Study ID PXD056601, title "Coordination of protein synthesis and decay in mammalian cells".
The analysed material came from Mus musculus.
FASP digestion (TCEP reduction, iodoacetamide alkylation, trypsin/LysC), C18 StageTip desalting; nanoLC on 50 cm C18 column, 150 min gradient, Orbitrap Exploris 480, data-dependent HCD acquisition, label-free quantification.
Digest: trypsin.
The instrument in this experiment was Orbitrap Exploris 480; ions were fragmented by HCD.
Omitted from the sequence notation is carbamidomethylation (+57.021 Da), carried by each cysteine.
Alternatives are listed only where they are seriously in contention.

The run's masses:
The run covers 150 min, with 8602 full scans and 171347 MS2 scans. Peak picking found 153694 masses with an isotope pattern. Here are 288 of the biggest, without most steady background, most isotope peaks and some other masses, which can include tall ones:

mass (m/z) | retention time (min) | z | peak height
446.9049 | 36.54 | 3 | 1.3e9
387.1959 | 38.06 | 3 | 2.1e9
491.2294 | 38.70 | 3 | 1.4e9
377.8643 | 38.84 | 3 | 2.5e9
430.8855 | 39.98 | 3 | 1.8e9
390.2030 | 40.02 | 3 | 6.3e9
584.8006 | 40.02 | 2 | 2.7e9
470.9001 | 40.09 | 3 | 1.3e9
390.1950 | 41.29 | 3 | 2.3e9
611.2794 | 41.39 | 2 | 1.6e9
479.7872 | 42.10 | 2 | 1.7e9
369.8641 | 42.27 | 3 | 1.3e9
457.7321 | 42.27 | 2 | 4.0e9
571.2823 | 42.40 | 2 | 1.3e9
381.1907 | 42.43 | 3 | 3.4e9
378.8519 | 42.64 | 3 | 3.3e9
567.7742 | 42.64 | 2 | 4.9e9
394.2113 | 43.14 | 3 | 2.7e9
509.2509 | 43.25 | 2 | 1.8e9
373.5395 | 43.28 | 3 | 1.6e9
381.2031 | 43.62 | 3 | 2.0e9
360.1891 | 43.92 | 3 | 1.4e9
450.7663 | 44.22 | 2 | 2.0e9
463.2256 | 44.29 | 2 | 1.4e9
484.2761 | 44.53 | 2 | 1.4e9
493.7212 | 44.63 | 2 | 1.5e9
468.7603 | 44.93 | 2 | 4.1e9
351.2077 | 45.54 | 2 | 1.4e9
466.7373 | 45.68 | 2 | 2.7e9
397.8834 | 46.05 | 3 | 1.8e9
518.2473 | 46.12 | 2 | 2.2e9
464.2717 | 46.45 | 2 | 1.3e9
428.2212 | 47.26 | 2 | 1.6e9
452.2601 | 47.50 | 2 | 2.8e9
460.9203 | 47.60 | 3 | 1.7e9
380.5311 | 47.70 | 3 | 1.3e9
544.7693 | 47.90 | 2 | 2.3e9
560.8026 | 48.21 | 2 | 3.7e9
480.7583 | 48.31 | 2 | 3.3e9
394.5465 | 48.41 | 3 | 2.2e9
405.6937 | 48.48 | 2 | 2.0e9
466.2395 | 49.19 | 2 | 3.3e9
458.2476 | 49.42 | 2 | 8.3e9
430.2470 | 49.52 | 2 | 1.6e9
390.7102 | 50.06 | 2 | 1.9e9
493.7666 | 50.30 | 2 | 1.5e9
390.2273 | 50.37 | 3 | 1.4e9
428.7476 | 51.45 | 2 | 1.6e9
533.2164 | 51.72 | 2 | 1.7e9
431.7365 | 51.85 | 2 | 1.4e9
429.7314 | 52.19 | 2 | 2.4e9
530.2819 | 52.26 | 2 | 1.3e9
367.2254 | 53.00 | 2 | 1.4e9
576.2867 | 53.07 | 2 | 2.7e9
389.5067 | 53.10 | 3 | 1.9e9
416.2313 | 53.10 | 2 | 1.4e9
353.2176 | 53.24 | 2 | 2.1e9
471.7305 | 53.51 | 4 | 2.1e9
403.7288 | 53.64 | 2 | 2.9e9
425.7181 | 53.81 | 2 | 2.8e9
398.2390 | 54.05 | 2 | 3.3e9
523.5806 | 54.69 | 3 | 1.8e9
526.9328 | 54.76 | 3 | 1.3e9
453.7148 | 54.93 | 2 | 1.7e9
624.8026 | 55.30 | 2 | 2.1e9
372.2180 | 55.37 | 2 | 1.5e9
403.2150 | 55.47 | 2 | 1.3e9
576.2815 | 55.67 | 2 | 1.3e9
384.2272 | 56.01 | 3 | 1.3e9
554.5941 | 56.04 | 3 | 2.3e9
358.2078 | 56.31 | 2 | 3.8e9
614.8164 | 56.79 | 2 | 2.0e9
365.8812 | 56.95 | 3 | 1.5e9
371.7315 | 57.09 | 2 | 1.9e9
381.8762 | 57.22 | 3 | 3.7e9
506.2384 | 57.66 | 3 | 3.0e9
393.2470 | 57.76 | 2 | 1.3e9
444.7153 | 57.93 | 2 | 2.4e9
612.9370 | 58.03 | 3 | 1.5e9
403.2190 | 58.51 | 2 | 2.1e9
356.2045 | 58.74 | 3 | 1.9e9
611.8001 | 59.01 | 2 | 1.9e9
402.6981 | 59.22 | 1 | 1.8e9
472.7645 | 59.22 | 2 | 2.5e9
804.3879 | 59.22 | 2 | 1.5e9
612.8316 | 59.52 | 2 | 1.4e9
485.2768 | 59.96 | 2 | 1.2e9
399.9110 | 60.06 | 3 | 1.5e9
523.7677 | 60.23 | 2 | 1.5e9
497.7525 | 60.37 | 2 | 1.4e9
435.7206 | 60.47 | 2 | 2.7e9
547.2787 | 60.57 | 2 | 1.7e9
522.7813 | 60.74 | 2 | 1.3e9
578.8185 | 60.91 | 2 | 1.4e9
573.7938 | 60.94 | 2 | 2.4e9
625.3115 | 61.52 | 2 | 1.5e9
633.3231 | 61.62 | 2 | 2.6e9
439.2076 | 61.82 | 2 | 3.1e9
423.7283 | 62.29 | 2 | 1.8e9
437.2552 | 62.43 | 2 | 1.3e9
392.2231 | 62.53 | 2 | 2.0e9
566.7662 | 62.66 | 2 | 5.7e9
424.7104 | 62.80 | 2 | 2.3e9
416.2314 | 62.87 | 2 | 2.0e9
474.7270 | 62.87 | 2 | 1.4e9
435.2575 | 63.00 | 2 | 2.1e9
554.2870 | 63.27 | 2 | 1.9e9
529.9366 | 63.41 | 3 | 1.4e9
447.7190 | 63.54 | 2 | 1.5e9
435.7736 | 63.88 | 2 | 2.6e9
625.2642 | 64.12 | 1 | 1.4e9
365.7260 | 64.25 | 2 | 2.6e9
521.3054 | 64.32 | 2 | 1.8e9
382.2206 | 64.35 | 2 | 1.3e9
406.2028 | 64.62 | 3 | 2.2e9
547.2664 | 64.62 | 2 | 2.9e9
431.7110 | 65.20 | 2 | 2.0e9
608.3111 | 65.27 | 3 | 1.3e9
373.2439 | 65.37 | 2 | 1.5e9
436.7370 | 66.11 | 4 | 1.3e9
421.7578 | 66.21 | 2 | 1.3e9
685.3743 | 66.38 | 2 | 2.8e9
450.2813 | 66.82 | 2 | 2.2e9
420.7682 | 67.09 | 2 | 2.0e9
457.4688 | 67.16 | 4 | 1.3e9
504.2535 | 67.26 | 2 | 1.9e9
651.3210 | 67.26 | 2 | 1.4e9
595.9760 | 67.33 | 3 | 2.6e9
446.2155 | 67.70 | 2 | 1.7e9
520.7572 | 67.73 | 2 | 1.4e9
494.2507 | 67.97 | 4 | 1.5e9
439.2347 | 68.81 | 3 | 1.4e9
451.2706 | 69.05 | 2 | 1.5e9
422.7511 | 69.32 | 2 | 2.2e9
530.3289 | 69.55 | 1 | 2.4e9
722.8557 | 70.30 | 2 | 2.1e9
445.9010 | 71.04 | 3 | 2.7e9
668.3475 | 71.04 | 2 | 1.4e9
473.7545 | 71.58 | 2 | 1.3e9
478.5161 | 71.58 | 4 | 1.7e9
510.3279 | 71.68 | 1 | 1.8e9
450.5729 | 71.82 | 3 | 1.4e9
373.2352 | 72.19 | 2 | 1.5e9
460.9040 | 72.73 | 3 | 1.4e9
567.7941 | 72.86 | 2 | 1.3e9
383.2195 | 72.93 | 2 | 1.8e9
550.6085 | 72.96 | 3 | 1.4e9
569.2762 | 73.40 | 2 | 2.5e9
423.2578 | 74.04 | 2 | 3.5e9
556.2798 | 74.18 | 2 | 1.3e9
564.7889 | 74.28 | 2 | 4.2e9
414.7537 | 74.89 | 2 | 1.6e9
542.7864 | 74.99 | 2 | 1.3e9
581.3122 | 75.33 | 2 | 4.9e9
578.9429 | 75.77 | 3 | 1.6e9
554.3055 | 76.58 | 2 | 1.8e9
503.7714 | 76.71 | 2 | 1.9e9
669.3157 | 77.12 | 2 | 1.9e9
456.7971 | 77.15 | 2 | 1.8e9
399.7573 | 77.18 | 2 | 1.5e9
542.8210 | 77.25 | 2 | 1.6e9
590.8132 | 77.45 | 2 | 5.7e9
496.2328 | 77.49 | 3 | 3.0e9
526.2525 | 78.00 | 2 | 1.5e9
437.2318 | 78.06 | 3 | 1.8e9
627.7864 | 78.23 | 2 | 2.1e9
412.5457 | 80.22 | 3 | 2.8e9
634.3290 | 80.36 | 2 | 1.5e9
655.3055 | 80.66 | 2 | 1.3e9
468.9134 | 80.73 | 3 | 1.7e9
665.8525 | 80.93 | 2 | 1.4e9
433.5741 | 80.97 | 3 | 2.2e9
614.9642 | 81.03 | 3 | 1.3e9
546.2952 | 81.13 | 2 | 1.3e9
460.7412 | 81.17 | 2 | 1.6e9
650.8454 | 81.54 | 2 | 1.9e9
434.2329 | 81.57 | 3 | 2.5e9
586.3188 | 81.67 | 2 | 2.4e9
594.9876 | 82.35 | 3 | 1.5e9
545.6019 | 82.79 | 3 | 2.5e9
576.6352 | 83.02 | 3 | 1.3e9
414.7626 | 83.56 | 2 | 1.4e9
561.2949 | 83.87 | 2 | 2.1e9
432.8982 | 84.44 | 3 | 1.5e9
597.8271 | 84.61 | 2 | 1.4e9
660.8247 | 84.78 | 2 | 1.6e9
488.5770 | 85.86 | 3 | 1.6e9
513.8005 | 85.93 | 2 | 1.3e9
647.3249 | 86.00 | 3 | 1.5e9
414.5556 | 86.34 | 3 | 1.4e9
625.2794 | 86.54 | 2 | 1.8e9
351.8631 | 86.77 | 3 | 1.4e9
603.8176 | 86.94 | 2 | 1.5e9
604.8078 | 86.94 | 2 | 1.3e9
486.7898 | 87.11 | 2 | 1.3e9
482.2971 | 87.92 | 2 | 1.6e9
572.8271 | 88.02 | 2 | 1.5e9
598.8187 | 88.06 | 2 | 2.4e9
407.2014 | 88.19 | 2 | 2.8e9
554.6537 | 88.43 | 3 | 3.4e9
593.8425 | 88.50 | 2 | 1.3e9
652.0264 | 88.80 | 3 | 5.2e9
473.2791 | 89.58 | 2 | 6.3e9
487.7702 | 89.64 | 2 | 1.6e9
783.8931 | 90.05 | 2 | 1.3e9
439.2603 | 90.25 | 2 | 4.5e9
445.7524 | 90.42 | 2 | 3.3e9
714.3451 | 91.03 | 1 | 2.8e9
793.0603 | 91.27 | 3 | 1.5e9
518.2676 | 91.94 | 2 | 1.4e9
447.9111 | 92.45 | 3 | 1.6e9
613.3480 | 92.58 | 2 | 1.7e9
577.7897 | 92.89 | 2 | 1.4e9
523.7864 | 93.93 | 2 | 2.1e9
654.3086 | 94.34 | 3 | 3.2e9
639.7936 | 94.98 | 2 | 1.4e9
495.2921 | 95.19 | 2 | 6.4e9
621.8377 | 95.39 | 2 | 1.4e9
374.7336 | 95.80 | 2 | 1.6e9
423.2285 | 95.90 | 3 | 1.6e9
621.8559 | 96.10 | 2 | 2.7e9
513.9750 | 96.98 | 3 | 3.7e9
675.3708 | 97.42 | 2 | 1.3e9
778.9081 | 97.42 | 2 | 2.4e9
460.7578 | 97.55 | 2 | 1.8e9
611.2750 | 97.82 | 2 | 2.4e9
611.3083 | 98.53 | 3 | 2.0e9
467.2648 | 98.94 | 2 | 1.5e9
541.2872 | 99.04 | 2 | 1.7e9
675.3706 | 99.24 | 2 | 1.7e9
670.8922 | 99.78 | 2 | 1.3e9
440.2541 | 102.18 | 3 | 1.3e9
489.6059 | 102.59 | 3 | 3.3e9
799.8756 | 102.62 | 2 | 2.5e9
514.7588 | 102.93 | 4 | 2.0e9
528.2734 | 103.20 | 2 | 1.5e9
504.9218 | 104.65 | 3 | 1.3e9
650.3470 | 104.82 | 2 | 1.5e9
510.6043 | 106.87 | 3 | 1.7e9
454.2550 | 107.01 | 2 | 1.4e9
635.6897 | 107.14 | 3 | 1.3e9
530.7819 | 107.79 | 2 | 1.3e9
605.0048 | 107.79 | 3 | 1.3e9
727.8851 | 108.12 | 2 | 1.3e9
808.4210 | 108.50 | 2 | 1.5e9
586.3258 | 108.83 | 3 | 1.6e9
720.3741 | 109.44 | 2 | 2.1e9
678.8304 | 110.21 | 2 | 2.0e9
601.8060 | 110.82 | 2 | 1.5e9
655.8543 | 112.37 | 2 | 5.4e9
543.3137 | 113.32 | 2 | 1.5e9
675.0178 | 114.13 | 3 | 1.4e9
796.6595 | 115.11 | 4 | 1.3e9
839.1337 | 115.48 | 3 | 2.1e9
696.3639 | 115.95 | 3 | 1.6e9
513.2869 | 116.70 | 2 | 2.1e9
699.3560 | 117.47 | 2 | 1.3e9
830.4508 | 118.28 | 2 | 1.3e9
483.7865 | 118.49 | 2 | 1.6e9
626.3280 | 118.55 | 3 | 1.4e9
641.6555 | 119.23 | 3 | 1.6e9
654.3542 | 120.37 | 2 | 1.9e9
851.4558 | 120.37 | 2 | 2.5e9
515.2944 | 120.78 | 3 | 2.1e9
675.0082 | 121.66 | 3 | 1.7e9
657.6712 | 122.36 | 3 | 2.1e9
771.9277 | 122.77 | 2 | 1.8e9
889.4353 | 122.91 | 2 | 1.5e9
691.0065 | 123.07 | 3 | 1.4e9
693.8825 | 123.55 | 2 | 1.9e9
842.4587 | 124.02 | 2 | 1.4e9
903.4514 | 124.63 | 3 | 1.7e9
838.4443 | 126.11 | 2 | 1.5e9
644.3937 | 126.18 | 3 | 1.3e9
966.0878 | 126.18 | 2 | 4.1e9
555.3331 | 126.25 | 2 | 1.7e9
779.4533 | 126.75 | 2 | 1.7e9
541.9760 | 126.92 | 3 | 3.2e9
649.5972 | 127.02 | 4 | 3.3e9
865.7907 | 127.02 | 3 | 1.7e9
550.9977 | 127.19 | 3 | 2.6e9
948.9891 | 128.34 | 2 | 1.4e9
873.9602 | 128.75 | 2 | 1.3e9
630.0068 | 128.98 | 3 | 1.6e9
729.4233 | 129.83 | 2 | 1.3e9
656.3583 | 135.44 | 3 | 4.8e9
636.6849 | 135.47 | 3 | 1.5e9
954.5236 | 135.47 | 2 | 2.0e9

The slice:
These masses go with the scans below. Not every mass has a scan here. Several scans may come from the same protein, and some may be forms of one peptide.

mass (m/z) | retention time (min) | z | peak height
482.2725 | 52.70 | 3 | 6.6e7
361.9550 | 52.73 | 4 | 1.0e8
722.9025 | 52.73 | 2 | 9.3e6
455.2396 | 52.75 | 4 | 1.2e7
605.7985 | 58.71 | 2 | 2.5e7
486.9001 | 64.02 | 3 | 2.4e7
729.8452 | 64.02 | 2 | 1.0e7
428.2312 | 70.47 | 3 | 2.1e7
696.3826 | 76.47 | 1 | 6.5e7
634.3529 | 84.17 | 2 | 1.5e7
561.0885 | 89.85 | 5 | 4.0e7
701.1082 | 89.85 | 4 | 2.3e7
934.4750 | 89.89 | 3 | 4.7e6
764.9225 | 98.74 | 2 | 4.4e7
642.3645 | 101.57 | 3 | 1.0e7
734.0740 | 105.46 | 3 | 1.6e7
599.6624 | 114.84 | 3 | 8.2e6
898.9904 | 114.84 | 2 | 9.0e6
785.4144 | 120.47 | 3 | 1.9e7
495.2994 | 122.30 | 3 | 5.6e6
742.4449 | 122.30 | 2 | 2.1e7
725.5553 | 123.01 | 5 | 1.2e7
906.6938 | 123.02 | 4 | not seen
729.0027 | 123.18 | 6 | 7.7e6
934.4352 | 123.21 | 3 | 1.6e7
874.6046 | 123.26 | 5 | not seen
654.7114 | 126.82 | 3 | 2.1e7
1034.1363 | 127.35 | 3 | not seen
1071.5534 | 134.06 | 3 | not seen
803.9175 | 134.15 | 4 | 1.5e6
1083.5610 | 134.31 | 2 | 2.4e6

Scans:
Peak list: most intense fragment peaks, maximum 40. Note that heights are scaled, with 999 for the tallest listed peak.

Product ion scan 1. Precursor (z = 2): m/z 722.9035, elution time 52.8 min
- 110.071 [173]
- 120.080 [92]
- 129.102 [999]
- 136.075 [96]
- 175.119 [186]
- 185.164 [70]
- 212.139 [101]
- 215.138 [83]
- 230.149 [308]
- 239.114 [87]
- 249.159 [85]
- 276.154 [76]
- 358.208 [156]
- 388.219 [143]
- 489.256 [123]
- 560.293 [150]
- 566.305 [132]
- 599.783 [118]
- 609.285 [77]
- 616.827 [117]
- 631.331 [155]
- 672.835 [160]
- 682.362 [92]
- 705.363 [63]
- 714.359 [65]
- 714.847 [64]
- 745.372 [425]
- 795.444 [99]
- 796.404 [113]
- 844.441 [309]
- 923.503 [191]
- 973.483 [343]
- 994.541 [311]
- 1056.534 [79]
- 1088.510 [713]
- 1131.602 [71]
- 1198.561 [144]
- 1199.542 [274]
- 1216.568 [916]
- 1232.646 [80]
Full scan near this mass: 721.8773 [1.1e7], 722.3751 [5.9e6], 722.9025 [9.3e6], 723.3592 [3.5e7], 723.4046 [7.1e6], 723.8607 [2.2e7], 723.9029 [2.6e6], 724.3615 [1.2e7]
Sequence: IVTHAQLLEQHR, 99%
From: Multifunctional protein CAD (Cad, B2RQC6)
Explained peaks: 994.541: y8; 923.503: y7; 175.119: y1; 110.071: imm(H); 566.305: y9++; 489.256: y8-NH3++; 616.827: y10++; 795.444: y6; 682.362: y5; 1232.646: y10; 1131.602: y9; 185.164: a2

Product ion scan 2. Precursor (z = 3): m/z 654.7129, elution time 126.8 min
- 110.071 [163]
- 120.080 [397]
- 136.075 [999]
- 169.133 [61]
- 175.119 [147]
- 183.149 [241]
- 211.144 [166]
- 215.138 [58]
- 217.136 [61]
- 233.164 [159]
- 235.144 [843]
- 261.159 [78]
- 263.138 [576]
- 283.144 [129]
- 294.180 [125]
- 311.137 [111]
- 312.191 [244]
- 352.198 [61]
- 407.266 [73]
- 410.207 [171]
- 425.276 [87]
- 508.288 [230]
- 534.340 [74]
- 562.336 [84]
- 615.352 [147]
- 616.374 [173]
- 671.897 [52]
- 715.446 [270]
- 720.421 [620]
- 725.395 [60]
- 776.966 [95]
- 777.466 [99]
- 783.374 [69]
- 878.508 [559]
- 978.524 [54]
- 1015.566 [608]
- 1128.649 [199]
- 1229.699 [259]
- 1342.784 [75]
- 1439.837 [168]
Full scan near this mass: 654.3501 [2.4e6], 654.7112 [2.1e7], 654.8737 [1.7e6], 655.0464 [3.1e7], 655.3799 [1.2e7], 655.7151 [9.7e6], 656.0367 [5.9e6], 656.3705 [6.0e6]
Sequence: VYFLPITLHYVTQVIR, 99%
From: Multifunctional protein CAD (Cad, B2RQC6)
Explained peaks: 136.075: imm(Y); 235.144: a2; 720.421: y12++; 1015.566: y8; 263.138: b2; 878.508: y7; 120.080: imm(F); 715.446: y6; 1229.699: y10; 312.191: PIT internal; 183.149: LP-CO internal; 508.288: y8++; 1128.649: y9; 616.374: y5; 410.207: b3; 1439.837: y12; 211.144: LP internal; 110.071: imm(H); 233.164: FL-CO internal; 175.119: y1; 615.352: y10++; 283.144: YF-CO internal; 294.180: PIT-H2O internal; 311.137: YF internal; 777.466: y13++ 13C; 776.966: y13++; 425.276: LPIT internal; 562.336: PITLH internal; 261.159: FL internal; 1342.784: y11; 352.198: TLH internal; 725.395: PITLHY internal; 215.138: IT internal; 671.897: y11++

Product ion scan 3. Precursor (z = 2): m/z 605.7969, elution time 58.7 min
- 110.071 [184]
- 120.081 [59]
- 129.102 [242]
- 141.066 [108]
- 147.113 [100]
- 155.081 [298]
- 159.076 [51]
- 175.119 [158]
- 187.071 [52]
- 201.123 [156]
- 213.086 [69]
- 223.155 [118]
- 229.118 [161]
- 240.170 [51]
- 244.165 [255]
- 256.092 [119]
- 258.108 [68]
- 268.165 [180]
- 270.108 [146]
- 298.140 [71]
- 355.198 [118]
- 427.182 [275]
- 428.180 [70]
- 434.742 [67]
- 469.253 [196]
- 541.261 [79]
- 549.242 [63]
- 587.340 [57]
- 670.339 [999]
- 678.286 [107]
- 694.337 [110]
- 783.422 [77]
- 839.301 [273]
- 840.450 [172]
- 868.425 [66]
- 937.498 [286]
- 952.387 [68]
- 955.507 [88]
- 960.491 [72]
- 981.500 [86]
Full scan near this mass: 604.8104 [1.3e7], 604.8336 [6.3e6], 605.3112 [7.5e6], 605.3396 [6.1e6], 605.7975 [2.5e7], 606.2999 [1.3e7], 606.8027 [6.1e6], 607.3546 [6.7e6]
Sequence: ASDPGLPAEEPK, 90%
From: Multifunctional protein CAD (Cad, B2RQC6)
Explained peaks: 670.339: y6; 155.081: PG internal; 937.498: y9; 427.182: PAEE internal; 244.165: y2; 129.102: y1-H2O; 469.253: y9++; 268.165: PGL internal; 840.450: y8; 270.108: DPG internal; 256.092: b3-H2O; 355.198: y3-H2O; 141.066: b2-H2O; 147.113: y1; 541.261: b6; 783.422: y7; 298.140: PAE internal; 428.180: b5; 213.086: DP internal; 159.076: b2

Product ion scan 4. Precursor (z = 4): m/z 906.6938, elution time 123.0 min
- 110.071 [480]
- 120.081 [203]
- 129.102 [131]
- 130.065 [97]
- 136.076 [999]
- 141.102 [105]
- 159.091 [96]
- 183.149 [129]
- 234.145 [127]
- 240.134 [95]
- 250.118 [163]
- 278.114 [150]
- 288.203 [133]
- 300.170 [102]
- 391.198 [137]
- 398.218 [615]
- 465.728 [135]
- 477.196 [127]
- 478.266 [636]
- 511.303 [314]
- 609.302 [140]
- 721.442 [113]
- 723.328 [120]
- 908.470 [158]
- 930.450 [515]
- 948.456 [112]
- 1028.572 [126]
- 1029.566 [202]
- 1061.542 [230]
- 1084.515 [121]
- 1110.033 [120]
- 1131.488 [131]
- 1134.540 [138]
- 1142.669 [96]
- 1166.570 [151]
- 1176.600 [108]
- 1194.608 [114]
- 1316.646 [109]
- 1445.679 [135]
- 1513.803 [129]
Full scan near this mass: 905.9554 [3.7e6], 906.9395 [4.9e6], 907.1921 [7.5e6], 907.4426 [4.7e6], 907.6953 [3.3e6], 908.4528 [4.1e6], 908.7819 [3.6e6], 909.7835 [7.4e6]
Sequence: IFHLPLQEDTYVEVDLEHEWTVPSHMPFSK, 90%
From: Multifunctional protein CAD (Cad, B2RQC6)
Explained peaks: 136.076: imm(Y); 478.266: y4; 398.218: b3; 930.450: y8; 110.071: imm(H); 511.303: b4; 120.081: imm(F); 609.302: y5; 1445.679: y12; 465.728: y8++; 129.102: y1-H2O; 234.145: y2; 1084.515: y18++; 1194.608: b10; 721.442: b6; 1316.646: y11; 1176.600: b10-H2O; 159.091: imm(W)

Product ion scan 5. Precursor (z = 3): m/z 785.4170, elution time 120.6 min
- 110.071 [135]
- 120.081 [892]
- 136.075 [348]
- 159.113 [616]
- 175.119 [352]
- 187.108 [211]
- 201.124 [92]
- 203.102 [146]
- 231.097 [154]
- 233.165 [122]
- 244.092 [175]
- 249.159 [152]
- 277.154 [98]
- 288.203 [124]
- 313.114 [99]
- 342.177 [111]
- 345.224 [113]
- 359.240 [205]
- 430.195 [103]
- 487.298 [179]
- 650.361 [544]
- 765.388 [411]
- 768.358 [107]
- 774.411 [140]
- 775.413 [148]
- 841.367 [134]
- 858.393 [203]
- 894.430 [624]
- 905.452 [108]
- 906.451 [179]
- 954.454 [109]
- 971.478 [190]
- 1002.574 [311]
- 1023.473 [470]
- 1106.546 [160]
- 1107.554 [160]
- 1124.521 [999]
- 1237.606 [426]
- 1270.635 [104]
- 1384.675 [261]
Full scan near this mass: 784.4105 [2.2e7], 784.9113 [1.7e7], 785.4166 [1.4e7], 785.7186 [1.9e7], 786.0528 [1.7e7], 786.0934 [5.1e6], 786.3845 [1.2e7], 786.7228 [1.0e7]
Sequence: no peptide assigned
Several fragments fit a peptide of similar m/z: SVNESLNNLFITEEDYQALR (3+, m/z 785.72): 175.119: y1; 187.108: b2; 288.203: y2; 359.240: y3; 430.195: b4; 487.298: y4; 650.361: y5; 765.388: y6; 858.393: b8; 894.430: y7; 971.478: b9; 1023.473: y8; 1124.521: y9; 1237.606: y10; 1384.675: y11

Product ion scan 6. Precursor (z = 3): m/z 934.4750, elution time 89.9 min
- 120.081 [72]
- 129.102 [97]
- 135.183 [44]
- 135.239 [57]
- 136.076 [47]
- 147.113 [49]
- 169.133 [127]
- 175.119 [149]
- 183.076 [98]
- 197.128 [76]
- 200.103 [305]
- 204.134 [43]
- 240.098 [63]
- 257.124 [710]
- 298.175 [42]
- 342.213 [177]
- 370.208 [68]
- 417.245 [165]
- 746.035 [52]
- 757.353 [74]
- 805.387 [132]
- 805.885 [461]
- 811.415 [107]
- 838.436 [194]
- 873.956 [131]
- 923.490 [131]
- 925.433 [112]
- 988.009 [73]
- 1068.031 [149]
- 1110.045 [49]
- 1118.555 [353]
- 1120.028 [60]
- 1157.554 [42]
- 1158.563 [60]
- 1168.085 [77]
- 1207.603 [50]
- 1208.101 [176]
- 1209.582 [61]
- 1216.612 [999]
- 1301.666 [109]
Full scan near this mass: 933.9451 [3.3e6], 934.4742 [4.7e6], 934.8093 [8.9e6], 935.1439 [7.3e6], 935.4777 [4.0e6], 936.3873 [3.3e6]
Sequence: AQGLPVTCEVAPHHLFLNREDLER, 99%
From: Multifunctional protein CAD (Cad, B2RQC6)
Explained peaks: 1216.612: y20++; 257.124: b3; 1118.555: y18++; 200.103: b2; 838.436: y13++; 342.213: a4; 1208.101: y20-NH3++; 417.245: y3; 1068.031: y17++; 175.119: y1; 873.956: y14++; 923.490: y15++; 169.133: PV-CO internal; 1301.666: y22++; 183.076: b2-NH3; 1168.085: y19++; 197.128: PV internal; 988.009: y16++; 120.081: imm(F); 370.208: b4; 240.098: b3-NH3; 1207.603: y20-H2O++; 1110.045: y18-NH3++; 298.175: PVT internal

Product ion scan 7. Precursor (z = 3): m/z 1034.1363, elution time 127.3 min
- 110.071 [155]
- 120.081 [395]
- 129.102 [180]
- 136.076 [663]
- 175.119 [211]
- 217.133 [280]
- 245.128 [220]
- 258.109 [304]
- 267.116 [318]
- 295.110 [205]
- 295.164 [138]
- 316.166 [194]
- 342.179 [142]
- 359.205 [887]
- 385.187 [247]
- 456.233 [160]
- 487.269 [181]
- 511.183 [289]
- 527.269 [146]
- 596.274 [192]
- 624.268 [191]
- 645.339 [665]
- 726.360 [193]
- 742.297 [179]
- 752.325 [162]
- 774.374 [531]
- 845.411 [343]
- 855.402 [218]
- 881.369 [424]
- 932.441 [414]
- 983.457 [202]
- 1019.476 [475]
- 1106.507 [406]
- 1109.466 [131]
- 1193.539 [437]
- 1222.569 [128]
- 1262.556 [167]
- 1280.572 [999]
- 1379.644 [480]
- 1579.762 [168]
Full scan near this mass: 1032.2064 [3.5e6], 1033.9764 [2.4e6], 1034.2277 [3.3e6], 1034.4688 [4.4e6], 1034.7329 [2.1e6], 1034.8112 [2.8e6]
Sequence: FDPFGPIGTSPSGPNPDHLPPPGYDDMYL, 60%
From: Proteasome inhibitor PI31 subunit (Psmf1, Q8BHL8), if the peptide is right
Explained peaks: 1280.572: y11; 136.076: imm(Y); 774.374: b7; 1019.476: b10; 932.441: b9; 120.081: imm(F); 1262.556: y11-H2O; 110.071: imm(H); 295.164: y2

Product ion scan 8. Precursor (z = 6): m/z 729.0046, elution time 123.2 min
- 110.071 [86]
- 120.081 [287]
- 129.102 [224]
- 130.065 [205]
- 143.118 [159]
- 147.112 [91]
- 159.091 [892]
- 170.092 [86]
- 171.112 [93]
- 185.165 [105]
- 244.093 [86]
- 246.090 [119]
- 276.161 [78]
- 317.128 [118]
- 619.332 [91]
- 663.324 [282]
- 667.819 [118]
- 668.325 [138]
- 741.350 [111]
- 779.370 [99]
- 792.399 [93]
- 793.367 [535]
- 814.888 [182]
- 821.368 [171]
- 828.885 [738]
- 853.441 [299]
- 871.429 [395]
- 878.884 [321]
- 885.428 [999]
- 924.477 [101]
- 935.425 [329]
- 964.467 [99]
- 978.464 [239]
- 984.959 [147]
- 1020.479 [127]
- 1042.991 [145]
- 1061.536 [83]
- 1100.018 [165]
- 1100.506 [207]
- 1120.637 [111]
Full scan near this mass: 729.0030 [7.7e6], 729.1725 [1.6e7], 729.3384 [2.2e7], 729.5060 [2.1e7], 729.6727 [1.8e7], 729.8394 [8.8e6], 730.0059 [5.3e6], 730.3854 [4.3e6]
Sequence: GEVRPELGSREDMEALWENMAVIDCFASDHAPHTLEEK, 99%
From: Multifunctional protein CAD (Cad, B2RQC6)
Explained peaks: 885.428: b16++; 159.091: imm(W); 828.885: b15++; 793.367: b14++; 935.425: y16++; 878.884: y15++; 853.441: y7; 120.081: imm(F); 663.324: b12++; 978.464: b17++; 129.102: y1-H2O; 821.368: y14++; 1100.018: b19++; 143.118: LG-CO internal; 984.959: y17++; 1042.991: b18++; 668.325: y12++ 13C; 1020.479: y18++; 246.090: NM internal; 317.128: NMA internal; 667.819: y12++; 741.350: y13++; 924.477: y8; 171.112: LG internal; 619.332: y5; 147.112: y1; 244.093: EN internal; 110.071: imm(H); 1061.536: y9

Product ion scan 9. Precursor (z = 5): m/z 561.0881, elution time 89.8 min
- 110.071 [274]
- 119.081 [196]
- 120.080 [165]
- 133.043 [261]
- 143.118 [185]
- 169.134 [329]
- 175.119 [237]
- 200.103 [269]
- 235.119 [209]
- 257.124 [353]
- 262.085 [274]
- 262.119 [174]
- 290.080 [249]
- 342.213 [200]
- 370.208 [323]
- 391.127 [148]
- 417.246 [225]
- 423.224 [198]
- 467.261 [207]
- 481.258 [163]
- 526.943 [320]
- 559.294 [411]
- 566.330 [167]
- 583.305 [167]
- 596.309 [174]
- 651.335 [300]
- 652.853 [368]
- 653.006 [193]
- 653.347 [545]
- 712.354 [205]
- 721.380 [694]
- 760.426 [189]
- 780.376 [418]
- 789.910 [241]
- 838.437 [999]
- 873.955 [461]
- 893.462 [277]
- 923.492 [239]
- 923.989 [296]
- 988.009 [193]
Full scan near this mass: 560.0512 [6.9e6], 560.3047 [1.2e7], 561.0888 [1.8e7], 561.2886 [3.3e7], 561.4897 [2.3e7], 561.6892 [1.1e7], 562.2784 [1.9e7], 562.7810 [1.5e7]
Same neutral mass as scan 6, in a different charge state and at about the same time. The peaks in common include scan 6's b3, b4, y1, y3, y13++, y14++, y15++ and y16++.
Sequence: AQGLPVTCEVAPHHLFLNREDLER, 99%
From: Multifunctional protein CAD (Cad, B2RQC6)
Explained peaks: 838.437: y13++; 721.380: y11++; 873.955: y14++; 559.294: y13+++; 652.853: y10++; 257.124: b3; 370.208: b4; 526.943: y12+++; 923.989: y15++ 13C; 110.071: imm(H); 262.085: TC internal; 200.103: b2; 133.043: imm(C(cam)); 290.080: CE internal; 789.910: y12++; 923.492: y15++; 175.119: y1; 417.246: y3; 235.119: PH internal; 467.261: b5; 712.354: y17+++; 342.213: a4; 988.009: y16++; 596.309: y9++; 566.330: b6; 120.080: imm(F); 481.258: y11+++; 391.127: TCE internal

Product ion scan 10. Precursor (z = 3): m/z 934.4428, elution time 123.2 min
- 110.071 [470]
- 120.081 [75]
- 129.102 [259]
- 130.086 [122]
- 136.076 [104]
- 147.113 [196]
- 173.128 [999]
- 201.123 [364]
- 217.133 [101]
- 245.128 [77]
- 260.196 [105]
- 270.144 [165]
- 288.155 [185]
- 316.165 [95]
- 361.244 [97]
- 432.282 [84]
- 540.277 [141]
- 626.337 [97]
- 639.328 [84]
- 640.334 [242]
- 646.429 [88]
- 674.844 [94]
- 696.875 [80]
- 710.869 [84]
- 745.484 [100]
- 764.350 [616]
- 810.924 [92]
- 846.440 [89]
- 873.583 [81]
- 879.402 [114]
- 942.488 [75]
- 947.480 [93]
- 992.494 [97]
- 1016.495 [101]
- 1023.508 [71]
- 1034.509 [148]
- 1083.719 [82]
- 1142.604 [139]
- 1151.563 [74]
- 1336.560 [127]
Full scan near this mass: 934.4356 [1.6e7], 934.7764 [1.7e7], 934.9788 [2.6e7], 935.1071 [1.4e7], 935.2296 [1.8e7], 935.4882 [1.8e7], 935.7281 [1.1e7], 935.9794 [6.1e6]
Sequence: QPAWRDPLSPFAVGGDDLDPFGCQR, 60%
From: Proteasome inhibitor PI31 subunit (Psmf1, Q8BHL8), if the peptide is right
Explained peaks: 764.350: y6; 1034.509: b9-NH3; 1336.560: y12; 674.844: b12-H2O++; 947.480: b8-NH3; 639.328: b5; 120.081: imm(F)

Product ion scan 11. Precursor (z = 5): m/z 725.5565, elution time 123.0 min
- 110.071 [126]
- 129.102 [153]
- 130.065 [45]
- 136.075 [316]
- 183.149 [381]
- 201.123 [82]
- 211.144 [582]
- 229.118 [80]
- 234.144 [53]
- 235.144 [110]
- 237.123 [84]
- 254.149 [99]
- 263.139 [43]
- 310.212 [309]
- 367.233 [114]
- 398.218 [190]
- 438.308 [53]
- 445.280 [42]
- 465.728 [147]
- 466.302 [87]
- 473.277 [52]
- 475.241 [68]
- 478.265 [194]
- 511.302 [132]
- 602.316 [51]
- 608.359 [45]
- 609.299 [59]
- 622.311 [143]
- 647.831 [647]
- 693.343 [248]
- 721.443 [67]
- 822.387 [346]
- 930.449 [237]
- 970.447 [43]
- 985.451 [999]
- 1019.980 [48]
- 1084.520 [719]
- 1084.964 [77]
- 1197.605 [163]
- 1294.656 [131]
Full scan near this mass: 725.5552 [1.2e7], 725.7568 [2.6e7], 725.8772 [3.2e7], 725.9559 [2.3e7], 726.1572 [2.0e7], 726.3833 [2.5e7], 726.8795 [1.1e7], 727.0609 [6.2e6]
The same neutral mass as scan 4, at another charge and at about the same time. The peaks in common include that scan's b4, b6, y2, y4, y5, y8, y8++ and y18++.
Sequence: IFHLPLQEDTYVEVDLEHEWTVPSHMPFSK, 90%
From: Multifunctional protein CAD (Cad, B2RQC6)
Explained peaks: 1084.520: y18++; 136.075: imm(Y); 930.449: y8; 478.265: y4; 398.218: b3; 129.102: y1-H2O; 465.728: y8++; 511.302: b4; 110.071: imm(H); 721.443: b6; 609.299: y5; 234.144: y2; 1019.980: y17++; 608.359: b5; 970.447: y16++
Probably co-isolated: GVPLVYEAFNWR (2+, m/z 725.88): 254.149: b3; 367.233: b4; 466.302: b5; 475.241: y3; 622.311: y4; 693.343: y5; 822.387: y6; 985.451: y7; 1197.605: y9; 1294.656: y10

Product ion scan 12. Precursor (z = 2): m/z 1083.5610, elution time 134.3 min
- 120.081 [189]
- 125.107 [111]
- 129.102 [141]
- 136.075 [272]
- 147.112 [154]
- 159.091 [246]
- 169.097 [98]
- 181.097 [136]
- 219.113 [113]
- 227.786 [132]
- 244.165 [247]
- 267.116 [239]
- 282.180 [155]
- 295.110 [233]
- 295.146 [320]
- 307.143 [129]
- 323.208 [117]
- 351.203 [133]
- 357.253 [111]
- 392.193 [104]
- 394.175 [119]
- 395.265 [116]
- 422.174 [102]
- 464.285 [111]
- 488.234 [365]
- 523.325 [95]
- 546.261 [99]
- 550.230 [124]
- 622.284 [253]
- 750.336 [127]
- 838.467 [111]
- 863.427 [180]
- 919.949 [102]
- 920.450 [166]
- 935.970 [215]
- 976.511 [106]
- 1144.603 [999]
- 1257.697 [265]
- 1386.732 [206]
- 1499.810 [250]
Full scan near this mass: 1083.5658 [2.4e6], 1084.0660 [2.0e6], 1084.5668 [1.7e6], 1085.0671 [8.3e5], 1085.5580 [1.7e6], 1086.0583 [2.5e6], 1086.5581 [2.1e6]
Sequence: YMVSSVLELPALLQSIDCK, 99%
From: N-acylneuraminate-9-phosphatase (Nanp, Q9CPT3)
Explained peaks: 1144.603: y10; 136.075: imm(Y); 1257.697: y11; 622.284: y5; 1499.810: y13; 267.116: a2; 295.110: b2; 1386.732: y12; 863.427: y7; 282.180: LPA internal; 147.112: y1; 129.102: y1-H2O; 307.143: y2; 750.336: y6; 550.230: b5-H2O; 394.175: b3; 395.265: LPAL internal; 976.511: y8; 422.174: y3; 169.097: PA internal; 523.325: PALLQ internal

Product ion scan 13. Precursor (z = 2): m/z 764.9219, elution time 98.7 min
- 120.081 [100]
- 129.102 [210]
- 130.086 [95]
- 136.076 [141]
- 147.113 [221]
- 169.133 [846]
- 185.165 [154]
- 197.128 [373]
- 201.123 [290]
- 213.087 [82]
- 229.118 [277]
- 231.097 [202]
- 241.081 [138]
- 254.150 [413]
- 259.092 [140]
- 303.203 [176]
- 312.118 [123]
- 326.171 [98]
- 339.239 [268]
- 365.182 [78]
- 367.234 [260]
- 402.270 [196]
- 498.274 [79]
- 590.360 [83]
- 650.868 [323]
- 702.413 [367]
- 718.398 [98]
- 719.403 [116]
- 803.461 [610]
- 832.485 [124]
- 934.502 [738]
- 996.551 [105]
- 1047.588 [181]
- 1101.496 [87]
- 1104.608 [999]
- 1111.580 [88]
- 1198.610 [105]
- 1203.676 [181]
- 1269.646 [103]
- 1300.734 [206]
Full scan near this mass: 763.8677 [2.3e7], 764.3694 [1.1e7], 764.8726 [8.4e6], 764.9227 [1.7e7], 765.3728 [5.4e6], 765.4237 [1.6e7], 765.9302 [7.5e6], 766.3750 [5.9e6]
Sequence: VEPVGLMTGSGVVGVK, 99%
From: Multifunctional protein CAD (Cad, B2RQC6)
Explained peaks: 1104.608: y12; 169.133: PV-CO internal; 934.502: y10; 803.461: y9; 254.150: PVG internal; 197.128: PV internal; 702.413: y8; 650.868: y14++; 201.123: a2; 229.118: b2; 367.234: PVGL internal; 147.113: y1; 129.102: y1-H2O; 1300.734: y14; 402.270: y4; 1047.588: y11; 1203.676: y13; 303.203: y3; 326.171: b3; 130.086: y1-NH3; 498.274: PVGLM internal

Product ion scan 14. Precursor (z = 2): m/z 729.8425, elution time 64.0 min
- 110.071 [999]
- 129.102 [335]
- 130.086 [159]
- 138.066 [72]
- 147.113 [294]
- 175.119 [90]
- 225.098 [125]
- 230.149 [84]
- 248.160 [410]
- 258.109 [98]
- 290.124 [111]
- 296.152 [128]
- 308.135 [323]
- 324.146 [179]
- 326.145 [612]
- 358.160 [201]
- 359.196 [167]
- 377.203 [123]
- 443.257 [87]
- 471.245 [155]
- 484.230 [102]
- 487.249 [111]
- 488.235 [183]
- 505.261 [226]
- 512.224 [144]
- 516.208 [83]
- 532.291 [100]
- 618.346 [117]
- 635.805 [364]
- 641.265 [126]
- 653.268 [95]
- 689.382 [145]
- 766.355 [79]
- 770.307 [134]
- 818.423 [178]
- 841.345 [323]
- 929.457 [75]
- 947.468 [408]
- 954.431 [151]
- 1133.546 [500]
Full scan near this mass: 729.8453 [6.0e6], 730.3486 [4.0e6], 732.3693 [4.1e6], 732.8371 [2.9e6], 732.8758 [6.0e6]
Sequence: TSHWEEAIQETK, 99%
From: N-acylneuraminate-9-phosphatase (Nanp, Q9CPT3)
Explained peaks: 110.071: imm(H); 326.145: b3; 1133.546: y9; 248.160: y2; 947.468: y8; 635.805: y10++; 129.102: y1-H2O; 841.345: b7; 308.135: b3-H2O; 147.113: y1; 505.261: y4; 488.235: y4-NH3; 324.146: HW internal; 818.423: y7; 130.086: y1-NH3; 954.431: b8; 689.382: y6; 512.224: b4; 770.307: b6; 296.152: HW-CO internal; 641.265: b5; 225.098: SH internal; 377.203: y3; 618.346: y5; 487.249: y4-H2O; 484.230: a4; 258.109: QE internal; 230.149: y2-H2O; 516.208: WEEA internal; 929.457: y8-H2O

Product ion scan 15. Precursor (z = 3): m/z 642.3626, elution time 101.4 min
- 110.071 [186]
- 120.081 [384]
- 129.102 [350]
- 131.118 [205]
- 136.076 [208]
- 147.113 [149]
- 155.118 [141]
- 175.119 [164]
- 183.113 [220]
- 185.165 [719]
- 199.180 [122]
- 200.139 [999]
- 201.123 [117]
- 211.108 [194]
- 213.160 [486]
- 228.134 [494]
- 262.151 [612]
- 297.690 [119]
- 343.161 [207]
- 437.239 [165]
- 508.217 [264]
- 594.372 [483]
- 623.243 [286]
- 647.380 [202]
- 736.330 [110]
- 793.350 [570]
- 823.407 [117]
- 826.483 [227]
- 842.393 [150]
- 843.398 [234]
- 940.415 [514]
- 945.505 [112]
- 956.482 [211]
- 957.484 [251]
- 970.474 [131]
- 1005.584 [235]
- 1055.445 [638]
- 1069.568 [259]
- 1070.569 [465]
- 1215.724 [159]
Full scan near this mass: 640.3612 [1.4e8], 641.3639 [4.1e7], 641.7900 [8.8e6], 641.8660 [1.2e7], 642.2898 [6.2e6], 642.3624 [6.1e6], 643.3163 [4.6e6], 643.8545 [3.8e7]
Sequence: LCPPELPIPGSGLPPPRK, 90%
From: Multifunctional protein CAD (Cad, B2RQC6)
Explained peaks: 594.372: y5; 129.102: y1-H2O; 1005.584: y10; 826.483: y16++; 1215.724: y12; 147.113: y1; 297.690: y5++
Probably co-isolated: NLDFGIDMDSR (2+, m/z 641.79): 175.119: y1; 228.134: b2; 262.151: y2; 343.161: b3; 508.217: y4; 623.243: y5; 736.330: y6; 793.350: y7; 940.415: y8; 1055.445: y9

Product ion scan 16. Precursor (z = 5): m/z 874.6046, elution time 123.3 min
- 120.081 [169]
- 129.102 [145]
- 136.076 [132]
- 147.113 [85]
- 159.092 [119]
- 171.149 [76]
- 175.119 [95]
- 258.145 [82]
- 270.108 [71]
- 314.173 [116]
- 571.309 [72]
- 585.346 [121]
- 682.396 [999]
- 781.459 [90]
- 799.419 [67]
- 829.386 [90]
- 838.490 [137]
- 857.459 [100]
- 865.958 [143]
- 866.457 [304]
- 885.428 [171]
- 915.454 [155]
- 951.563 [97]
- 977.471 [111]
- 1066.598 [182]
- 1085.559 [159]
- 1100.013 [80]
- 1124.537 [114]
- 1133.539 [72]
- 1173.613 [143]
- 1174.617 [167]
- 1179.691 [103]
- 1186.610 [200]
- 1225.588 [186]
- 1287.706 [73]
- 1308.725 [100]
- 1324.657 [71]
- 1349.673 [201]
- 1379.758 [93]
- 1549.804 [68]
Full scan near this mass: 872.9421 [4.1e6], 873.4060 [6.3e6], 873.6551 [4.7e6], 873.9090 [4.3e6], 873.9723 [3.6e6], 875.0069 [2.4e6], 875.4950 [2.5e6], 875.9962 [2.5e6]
The same neutral mass as scan 8, in a different charge state and at about the same time. The peaks in common include scan 8's b16++, b19++ and y1.
Sequence: GEVRPELGSREDMEALWENMAVIDCFASDHAPHTLEEK, 60%
From: Multifunctional protein CAD (Cad, B2RQC6), if the peptide is right
Explained peaks: 885.428: b16++; 120.081: imm(F); 129.102: y1-H2O; 159.092: imm(W); 147.113: y1; 258.145: a3; 1100.013: b19++
Probably co-isolated: LGSIAEIDLGVPPPIMK (2+, m/z 875.49): 571.309: b6; 585.346: y5; 682.396: y6; 781.459: y7; 799.419: b8; 838.490: y8; 1066.598: y10; 1308.725: y12; 1379.758: y13

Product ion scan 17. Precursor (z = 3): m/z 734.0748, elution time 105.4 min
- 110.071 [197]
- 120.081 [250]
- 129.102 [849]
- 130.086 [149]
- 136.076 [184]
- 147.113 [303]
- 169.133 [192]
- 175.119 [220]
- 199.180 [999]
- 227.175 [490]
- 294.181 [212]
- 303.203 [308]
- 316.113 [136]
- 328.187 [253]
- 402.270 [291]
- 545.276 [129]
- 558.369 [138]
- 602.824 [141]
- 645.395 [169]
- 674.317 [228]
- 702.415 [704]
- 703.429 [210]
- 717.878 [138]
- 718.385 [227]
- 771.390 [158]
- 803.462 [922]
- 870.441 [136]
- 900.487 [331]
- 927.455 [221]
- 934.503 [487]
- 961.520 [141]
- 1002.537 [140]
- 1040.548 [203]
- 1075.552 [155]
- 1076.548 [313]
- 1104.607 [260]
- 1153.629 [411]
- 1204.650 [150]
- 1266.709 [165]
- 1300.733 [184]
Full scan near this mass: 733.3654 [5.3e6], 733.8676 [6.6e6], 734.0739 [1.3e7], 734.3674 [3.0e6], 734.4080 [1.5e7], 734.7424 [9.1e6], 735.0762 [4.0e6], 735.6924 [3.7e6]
Compared with scan 13, the neutral mass is about 671.37 Da heavier. Shared peaks include that scan's y1, y3, y4, y8, y9, y10, y12 and y14. Moved by the same mass: that scan's b2 to 900.487 (b8 here).
Sequence: IIMGEKVEPVGLMTGSGVVGVK, 99%
From: Multifunctional protein CAD (Cad, B2RQC6)
Explained peaks: 199.180: a2; 803.462: y9; 129.102: y1-H2O; 702.415: y8; 227.175: b2; 934.503: y10; 1153.629: b11; 900.487: b8; 303.203: y3; 147.113: y1; 402.270: y4; 1104.607: y12; 1300.733: y14; 645.395: y7; 1266.709: b12; 130.086: y1-NH3

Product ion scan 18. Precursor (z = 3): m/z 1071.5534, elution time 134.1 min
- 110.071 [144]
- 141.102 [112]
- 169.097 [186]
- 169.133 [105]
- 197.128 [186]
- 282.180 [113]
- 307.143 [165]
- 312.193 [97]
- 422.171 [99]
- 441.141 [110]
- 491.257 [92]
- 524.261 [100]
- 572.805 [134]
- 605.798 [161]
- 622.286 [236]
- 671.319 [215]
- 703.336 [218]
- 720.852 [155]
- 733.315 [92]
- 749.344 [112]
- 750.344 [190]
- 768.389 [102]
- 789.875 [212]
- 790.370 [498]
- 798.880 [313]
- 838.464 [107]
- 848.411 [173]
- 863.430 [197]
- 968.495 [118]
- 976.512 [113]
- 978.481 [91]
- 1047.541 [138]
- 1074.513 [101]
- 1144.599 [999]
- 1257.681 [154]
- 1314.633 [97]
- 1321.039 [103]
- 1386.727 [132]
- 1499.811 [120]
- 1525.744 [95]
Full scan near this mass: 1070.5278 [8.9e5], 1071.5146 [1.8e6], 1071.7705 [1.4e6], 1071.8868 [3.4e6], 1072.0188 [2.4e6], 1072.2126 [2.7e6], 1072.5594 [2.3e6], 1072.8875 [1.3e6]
Compared with scan 12, this peptide measures about 1046.53 Da heavier. Shared peaks include scan 12's y5, y6, y7, y8, y10, y11, y12 and y13.
Sequence: VPLTSSPMPHYMVSSVLELPALLQSIDCK, 99%
From: N-acylneuraminate-9-phosphatase (Nanp, Q9CPT3)
Explained peaks: 1144.599: y10; 798.880: b15-H2O++; 622.286: y5; 671.319: b12++; 863.430: y7; 750.344: y6; 197.128: b2; 169.097: PA internal; 848.411: b16-H2O++; 307.143: y2; 605.798: b11++; 720.852: b13++; 1257.681: y11; 110.071: imm(H); 572.805: y10++; 1386.727: y12; 1499.811: y13; 282.180: LPA internal; 976.512: y8; 141.102: PA-CO internal; 169.133: a2; 422.171: y3; 312.193: PLT internal; 733.315: y6-NH3; 978.481: b18++

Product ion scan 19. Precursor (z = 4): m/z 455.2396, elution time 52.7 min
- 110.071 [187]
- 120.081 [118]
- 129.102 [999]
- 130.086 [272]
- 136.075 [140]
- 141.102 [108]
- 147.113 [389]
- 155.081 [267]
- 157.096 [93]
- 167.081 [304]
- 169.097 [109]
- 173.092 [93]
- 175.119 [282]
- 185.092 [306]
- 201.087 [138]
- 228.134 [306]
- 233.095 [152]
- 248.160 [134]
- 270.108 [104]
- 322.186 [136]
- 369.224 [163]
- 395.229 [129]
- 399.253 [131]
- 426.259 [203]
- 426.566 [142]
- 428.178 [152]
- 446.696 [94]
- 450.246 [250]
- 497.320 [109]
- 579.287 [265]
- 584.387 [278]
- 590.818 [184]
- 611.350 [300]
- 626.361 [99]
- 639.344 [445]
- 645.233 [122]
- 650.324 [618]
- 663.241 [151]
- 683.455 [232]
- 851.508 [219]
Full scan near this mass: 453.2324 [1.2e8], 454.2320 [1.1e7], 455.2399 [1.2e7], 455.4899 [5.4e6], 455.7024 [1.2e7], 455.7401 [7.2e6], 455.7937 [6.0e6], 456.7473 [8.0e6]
Sequence: ASDPGLPAEEPKEKPPR, 99%
From: Multifunctional protein CAD (Cad, B2RQC6)
Explained peaks: 639.344: y11++; 175.119: y1; 851.508: y7; 426.259: y7++; 590.818: y10++; 369.224: y3; 428.178: b5; 426.566: y11+++; 497.320: y4; 270.108: DPG internal; 626.361: y5

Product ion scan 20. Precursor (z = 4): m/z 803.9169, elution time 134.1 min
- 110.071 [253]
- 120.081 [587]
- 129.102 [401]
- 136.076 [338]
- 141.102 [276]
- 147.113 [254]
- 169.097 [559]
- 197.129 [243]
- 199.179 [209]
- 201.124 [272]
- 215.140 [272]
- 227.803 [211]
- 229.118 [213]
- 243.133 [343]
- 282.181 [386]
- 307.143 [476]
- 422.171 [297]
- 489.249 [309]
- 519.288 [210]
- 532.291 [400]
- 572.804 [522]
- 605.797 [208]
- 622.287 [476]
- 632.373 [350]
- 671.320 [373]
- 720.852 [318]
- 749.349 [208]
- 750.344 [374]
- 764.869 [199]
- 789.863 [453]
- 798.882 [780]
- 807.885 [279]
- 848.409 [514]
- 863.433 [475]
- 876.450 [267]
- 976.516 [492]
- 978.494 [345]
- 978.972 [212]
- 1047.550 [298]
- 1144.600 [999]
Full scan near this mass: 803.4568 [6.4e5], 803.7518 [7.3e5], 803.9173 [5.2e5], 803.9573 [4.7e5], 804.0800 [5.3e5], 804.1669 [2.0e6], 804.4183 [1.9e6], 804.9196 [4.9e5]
Same neutral mass as scan 18, in a different charge state and at about the same time. Recurring here: that scan's y2, y3, y5, y6, y7, y8, y10 and y10++.
Sequence: VPLTSSPMPHYMVSSVLELPALLQSIDCK, 99%
From: N-acylneuraminate-9-phosphatase (Nanp, Q9CPT3)
Explained peaks: 1144.600: y10; 798.882: b15-H2O++; 169.097: PA internal; 572.804: y10++; 848.409: b16-H2O++; 976.516: y8; 307.143: y2; 622.287: y5; 863.433: y7; 129.102: y1-H2O; 282.181: LPA internal; 750.344: y6; 671.320: b12++; 978.494: b18++; 243.133: LE internal; 136.076: imm(Y); 720.852: b13++; 1047.550: y9; 422.171: y3; 807.885: b15++; 141.102: PA-CO internal; 201.124: SI internal; 215.140: LT internal; 147.113: y1; 110.071: imm(H); 197.129: b2; 229.118: ID internal; 605.797: b11++

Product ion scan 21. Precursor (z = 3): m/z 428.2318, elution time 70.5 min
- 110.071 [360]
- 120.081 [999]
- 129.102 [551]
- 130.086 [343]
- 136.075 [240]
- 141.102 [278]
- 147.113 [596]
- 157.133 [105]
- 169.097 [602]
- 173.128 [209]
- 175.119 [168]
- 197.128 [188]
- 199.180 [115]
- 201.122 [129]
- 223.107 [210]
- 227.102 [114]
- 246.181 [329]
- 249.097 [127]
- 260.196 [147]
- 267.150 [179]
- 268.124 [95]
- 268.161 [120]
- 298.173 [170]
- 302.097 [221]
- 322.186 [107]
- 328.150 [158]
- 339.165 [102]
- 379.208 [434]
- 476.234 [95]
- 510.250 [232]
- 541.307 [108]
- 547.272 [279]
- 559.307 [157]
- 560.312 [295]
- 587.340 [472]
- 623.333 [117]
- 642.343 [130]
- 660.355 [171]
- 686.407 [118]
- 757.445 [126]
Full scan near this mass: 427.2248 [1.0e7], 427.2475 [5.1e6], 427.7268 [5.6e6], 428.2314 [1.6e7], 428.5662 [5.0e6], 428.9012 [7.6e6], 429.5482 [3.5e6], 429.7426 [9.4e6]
Sequence: LQHMILADDVK, 99%
From: N-acylneuraminate-9-phosphatase (Nanp, Q9CPT3)
Explained peaks: 147.113: y1; 129.102: y1-H2O; 379.208: b3; 110.071: imm(H); 130.086: y1-NH3; 246.181: y2; 547.272: y5; 510.250: b4; 302.097: ADD internal; 660.355: y6; 642.343: y6-H2O; 623.333: b5; 476.234: y4

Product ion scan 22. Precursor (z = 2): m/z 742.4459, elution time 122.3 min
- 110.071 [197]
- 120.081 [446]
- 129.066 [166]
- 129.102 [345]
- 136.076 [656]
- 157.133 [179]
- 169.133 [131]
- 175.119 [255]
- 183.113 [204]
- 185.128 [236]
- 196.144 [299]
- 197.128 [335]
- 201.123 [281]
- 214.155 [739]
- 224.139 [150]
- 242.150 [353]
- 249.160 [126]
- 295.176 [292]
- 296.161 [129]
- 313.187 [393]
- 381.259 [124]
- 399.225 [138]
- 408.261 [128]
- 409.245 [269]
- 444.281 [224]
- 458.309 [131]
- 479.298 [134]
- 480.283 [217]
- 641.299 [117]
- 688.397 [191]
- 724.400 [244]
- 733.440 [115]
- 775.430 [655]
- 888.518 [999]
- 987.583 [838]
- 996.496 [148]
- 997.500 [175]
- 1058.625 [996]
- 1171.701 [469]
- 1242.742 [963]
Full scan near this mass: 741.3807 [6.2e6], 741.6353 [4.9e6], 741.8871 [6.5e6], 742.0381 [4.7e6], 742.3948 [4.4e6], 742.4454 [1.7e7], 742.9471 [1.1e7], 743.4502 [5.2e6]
Sequence: QIALAVLSTELAVR, 99%
From: Multifunctional protein CAD (Cad, B2RQC6)
Explained peaks: 888.518: y8; 1058.625: y10; 1242.742: y12; 987.583: y9; 214.155: a2; 775.430: y7; 1171.701: y11; 313.187: b3; 242.150: b2; 295.176: b3-H2O; 201.123: LS internal; 409.245: b4-NH3; 175.119: y1; 185.128: IA internal; 480.283: b5-NH3; 183.113: LS-H2O internal; 688.397: y6; 157.133: IA-CO internal; 224.139: b2-H2O; 479.298: b5-H2O; 458.309: y4; 296.161: b3-NH3; 408.261: b4-H2O; 733.440: prec-H2O++

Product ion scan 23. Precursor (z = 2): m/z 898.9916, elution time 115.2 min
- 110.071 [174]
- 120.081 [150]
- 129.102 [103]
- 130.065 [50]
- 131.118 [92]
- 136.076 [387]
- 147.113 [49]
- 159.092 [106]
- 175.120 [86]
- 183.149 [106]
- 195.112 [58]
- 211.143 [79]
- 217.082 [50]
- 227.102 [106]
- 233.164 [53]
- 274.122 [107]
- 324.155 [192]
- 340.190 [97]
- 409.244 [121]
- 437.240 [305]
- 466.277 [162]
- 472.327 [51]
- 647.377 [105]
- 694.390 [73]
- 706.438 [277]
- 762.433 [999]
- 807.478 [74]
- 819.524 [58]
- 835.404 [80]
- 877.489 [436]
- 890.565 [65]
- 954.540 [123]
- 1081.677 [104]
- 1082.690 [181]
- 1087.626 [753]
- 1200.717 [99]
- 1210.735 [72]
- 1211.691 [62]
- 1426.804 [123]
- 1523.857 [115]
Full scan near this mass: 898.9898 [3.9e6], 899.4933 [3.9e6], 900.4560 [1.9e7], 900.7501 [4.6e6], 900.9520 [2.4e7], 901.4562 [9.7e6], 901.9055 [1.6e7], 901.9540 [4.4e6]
Relative to scan 15, the neutral mass is about 128.10 Da lighter. Shifted by that mass, divided by the ion's charge: scan 15's y5 to 466.277 (y4 here), y10 to 877.489 (y9 here), y12 to 1087.626 (y11 here), y16++ to 762.433 (y15++ here).
Sequence: LCPPELPIPGSGLPPPR, 90%
From: Multifunctional protein CAD (Cad, B2RQC6)
Explained peaks: 762.433: y15++; 1087.626: y11; 877.489: y9; 437.240: PPEL internal; 324.155: PPE internal; 466.277: y4; 1426.804: y14; 1523.857: y15; 274.122: b2; 183.149: LP-CO internal; 227.102: PE internal; 647.377: PPELPI internal; 1200.717: y12; 340.190: PEL internal; 175.120: y1; 211.143: LP internal; 195.112: PP internal

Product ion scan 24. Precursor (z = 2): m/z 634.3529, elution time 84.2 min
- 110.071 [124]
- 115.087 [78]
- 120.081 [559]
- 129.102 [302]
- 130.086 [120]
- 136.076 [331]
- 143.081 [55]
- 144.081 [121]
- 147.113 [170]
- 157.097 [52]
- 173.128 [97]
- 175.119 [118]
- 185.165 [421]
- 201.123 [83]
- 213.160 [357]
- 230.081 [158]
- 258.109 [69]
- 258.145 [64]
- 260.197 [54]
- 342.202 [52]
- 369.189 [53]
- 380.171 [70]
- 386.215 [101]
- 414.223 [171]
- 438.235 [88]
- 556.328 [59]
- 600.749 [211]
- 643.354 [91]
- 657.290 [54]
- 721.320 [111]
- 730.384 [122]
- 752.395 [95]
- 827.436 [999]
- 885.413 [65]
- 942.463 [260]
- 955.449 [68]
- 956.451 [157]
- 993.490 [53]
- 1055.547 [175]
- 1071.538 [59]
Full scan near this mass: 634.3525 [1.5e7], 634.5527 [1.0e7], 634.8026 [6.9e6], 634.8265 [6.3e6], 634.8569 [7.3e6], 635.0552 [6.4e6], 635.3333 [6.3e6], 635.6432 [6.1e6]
Sequence: VLIDPSSGLPNR, 99%
From: Proteasome inhibitor PI31 subunit (Psmf1, Q8BHL8)
Explained peaks: 827.436: y8; 185.165: a2; 213.160: b2; 942.463: y9; 1055.547: y10; 414.223: y8++; 730.384: y7; 175.119: y1; 386.215: y3; 643.354: y6; 258.145: SGL internal; 369.189: y3-NH3; 342.202: LID internal

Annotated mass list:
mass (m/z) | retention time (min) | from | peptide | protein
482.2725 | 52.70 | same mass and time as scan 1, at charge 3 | IVTHAQLLEQHR | Cad
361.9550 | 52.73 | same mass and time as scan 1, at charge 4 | IVTHAQLLEQHR | Cad
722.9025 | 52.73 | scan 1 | IVTHAQLLEQHR | Cad
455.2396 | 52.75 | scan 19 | ASDPGLPAEEPKEKPPR | Cad
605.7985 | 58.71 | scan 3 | ASDPGLPAEEPK | Cad
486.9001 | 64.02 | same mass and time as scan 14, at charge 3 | TSHWEEAIQETK | Nanp
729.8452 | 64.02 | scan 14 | TSHWEEAIQETK | Nanp
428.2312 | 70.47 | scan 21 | LQHMILADDVK | Nanp
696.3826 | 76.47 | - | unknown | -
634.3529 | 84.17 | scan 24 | VLIDPSSGLPNR | Psmf1
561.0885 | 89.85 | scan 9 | AQGLPVTCEVAPHHLFLNREDLER | Cad
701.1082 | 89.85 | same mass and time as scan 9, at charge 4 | AQGLPVTCEVAPHHLFLNREDLER | Cad
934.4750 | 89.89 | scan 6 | AQGLPVTCEVAPHHLFLNREDLER | Cad
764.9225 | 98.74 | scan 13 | VEPVGLMTGSGVVGVK | Cad
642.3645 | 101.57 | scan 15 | LCPPELPIPGSGLPPPRK | Cad
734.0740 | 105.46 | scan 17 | IIMGEKVEPVGLMTGSGVVGVK | Cad
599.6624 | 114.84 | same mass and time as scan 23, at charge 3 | LCPPELPIPGSGLPPPR | Cad
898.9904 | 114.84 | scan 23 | LCPPELPIPGSGLPPPR | Cad
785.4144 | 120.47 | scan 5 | unknown | -
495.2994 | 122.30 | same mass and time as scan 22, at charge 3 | QIALAVLSTELAVR | Cad
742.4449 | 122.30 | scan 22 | QIALAVLSTELAVR | Cad
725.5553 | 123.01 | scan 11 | IFHLPLQEDTYVEVDLEHEWTVPSHMPFSK | Cad
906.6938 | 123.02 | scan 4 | IFHLPLQEDTYVEVDLEHEWTVPSHMPFSK | Cad
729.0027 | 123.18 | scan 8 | GEVRPELGSREDMEALWENMAVIDCFASDHAPHTLEEK | Cad
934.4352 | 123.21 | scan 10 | QPAWRDPLSPFAVGGDDLDPFGCQR (uncertain) | Psmf1, if the peptide is right
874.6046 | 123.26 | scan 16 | GEVRPELGSREDMEALWENMAVIDCFASDHAPHTLEEK (uncertain) | Cad, if the peptide is right
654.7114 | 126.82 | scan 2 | VYFLPITLHYVTQVIR | Cad
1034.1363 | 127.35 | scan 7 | FDPFGPIGTSPSGPNPDHLPPPGYDDMYL (uncertain) | Psmf1, if the peptide is right
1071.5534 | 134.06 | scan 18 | VPLTSSPMPHYMVSSVLELPALLQSIDCK | Nanp
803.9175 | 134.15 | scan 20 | VPLTSSPMPHYMVSSVLELPALLQSIDCK | Nanp
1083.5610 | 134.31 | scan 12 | YMVSSVLELPALLQSIDCK | Nanp

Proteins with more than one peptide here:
- Scans 1, 2, 3, 4, 6, 8, 9, 11, 13, 15, 17, 19, 22 and 23: 12 peptides of Multifunctional protein CAD (Cad, B2RQC6). These scans cover residues 378-395, 450-465, 843-854, 875-888, 1241-1262, 1629-1652, 1658-1695, 1739-1768 and 1858-1874 of its 2225 residues. Scan 16 may belong here too.
- Scans 12, 14, 18, 20 and 21: 4 peptides of N-acylneuraminate-9-phosphatase (Nanp, Q9CPT3). These scans cover residues 73-84, 105-115 and 215-243 of its 248 residues.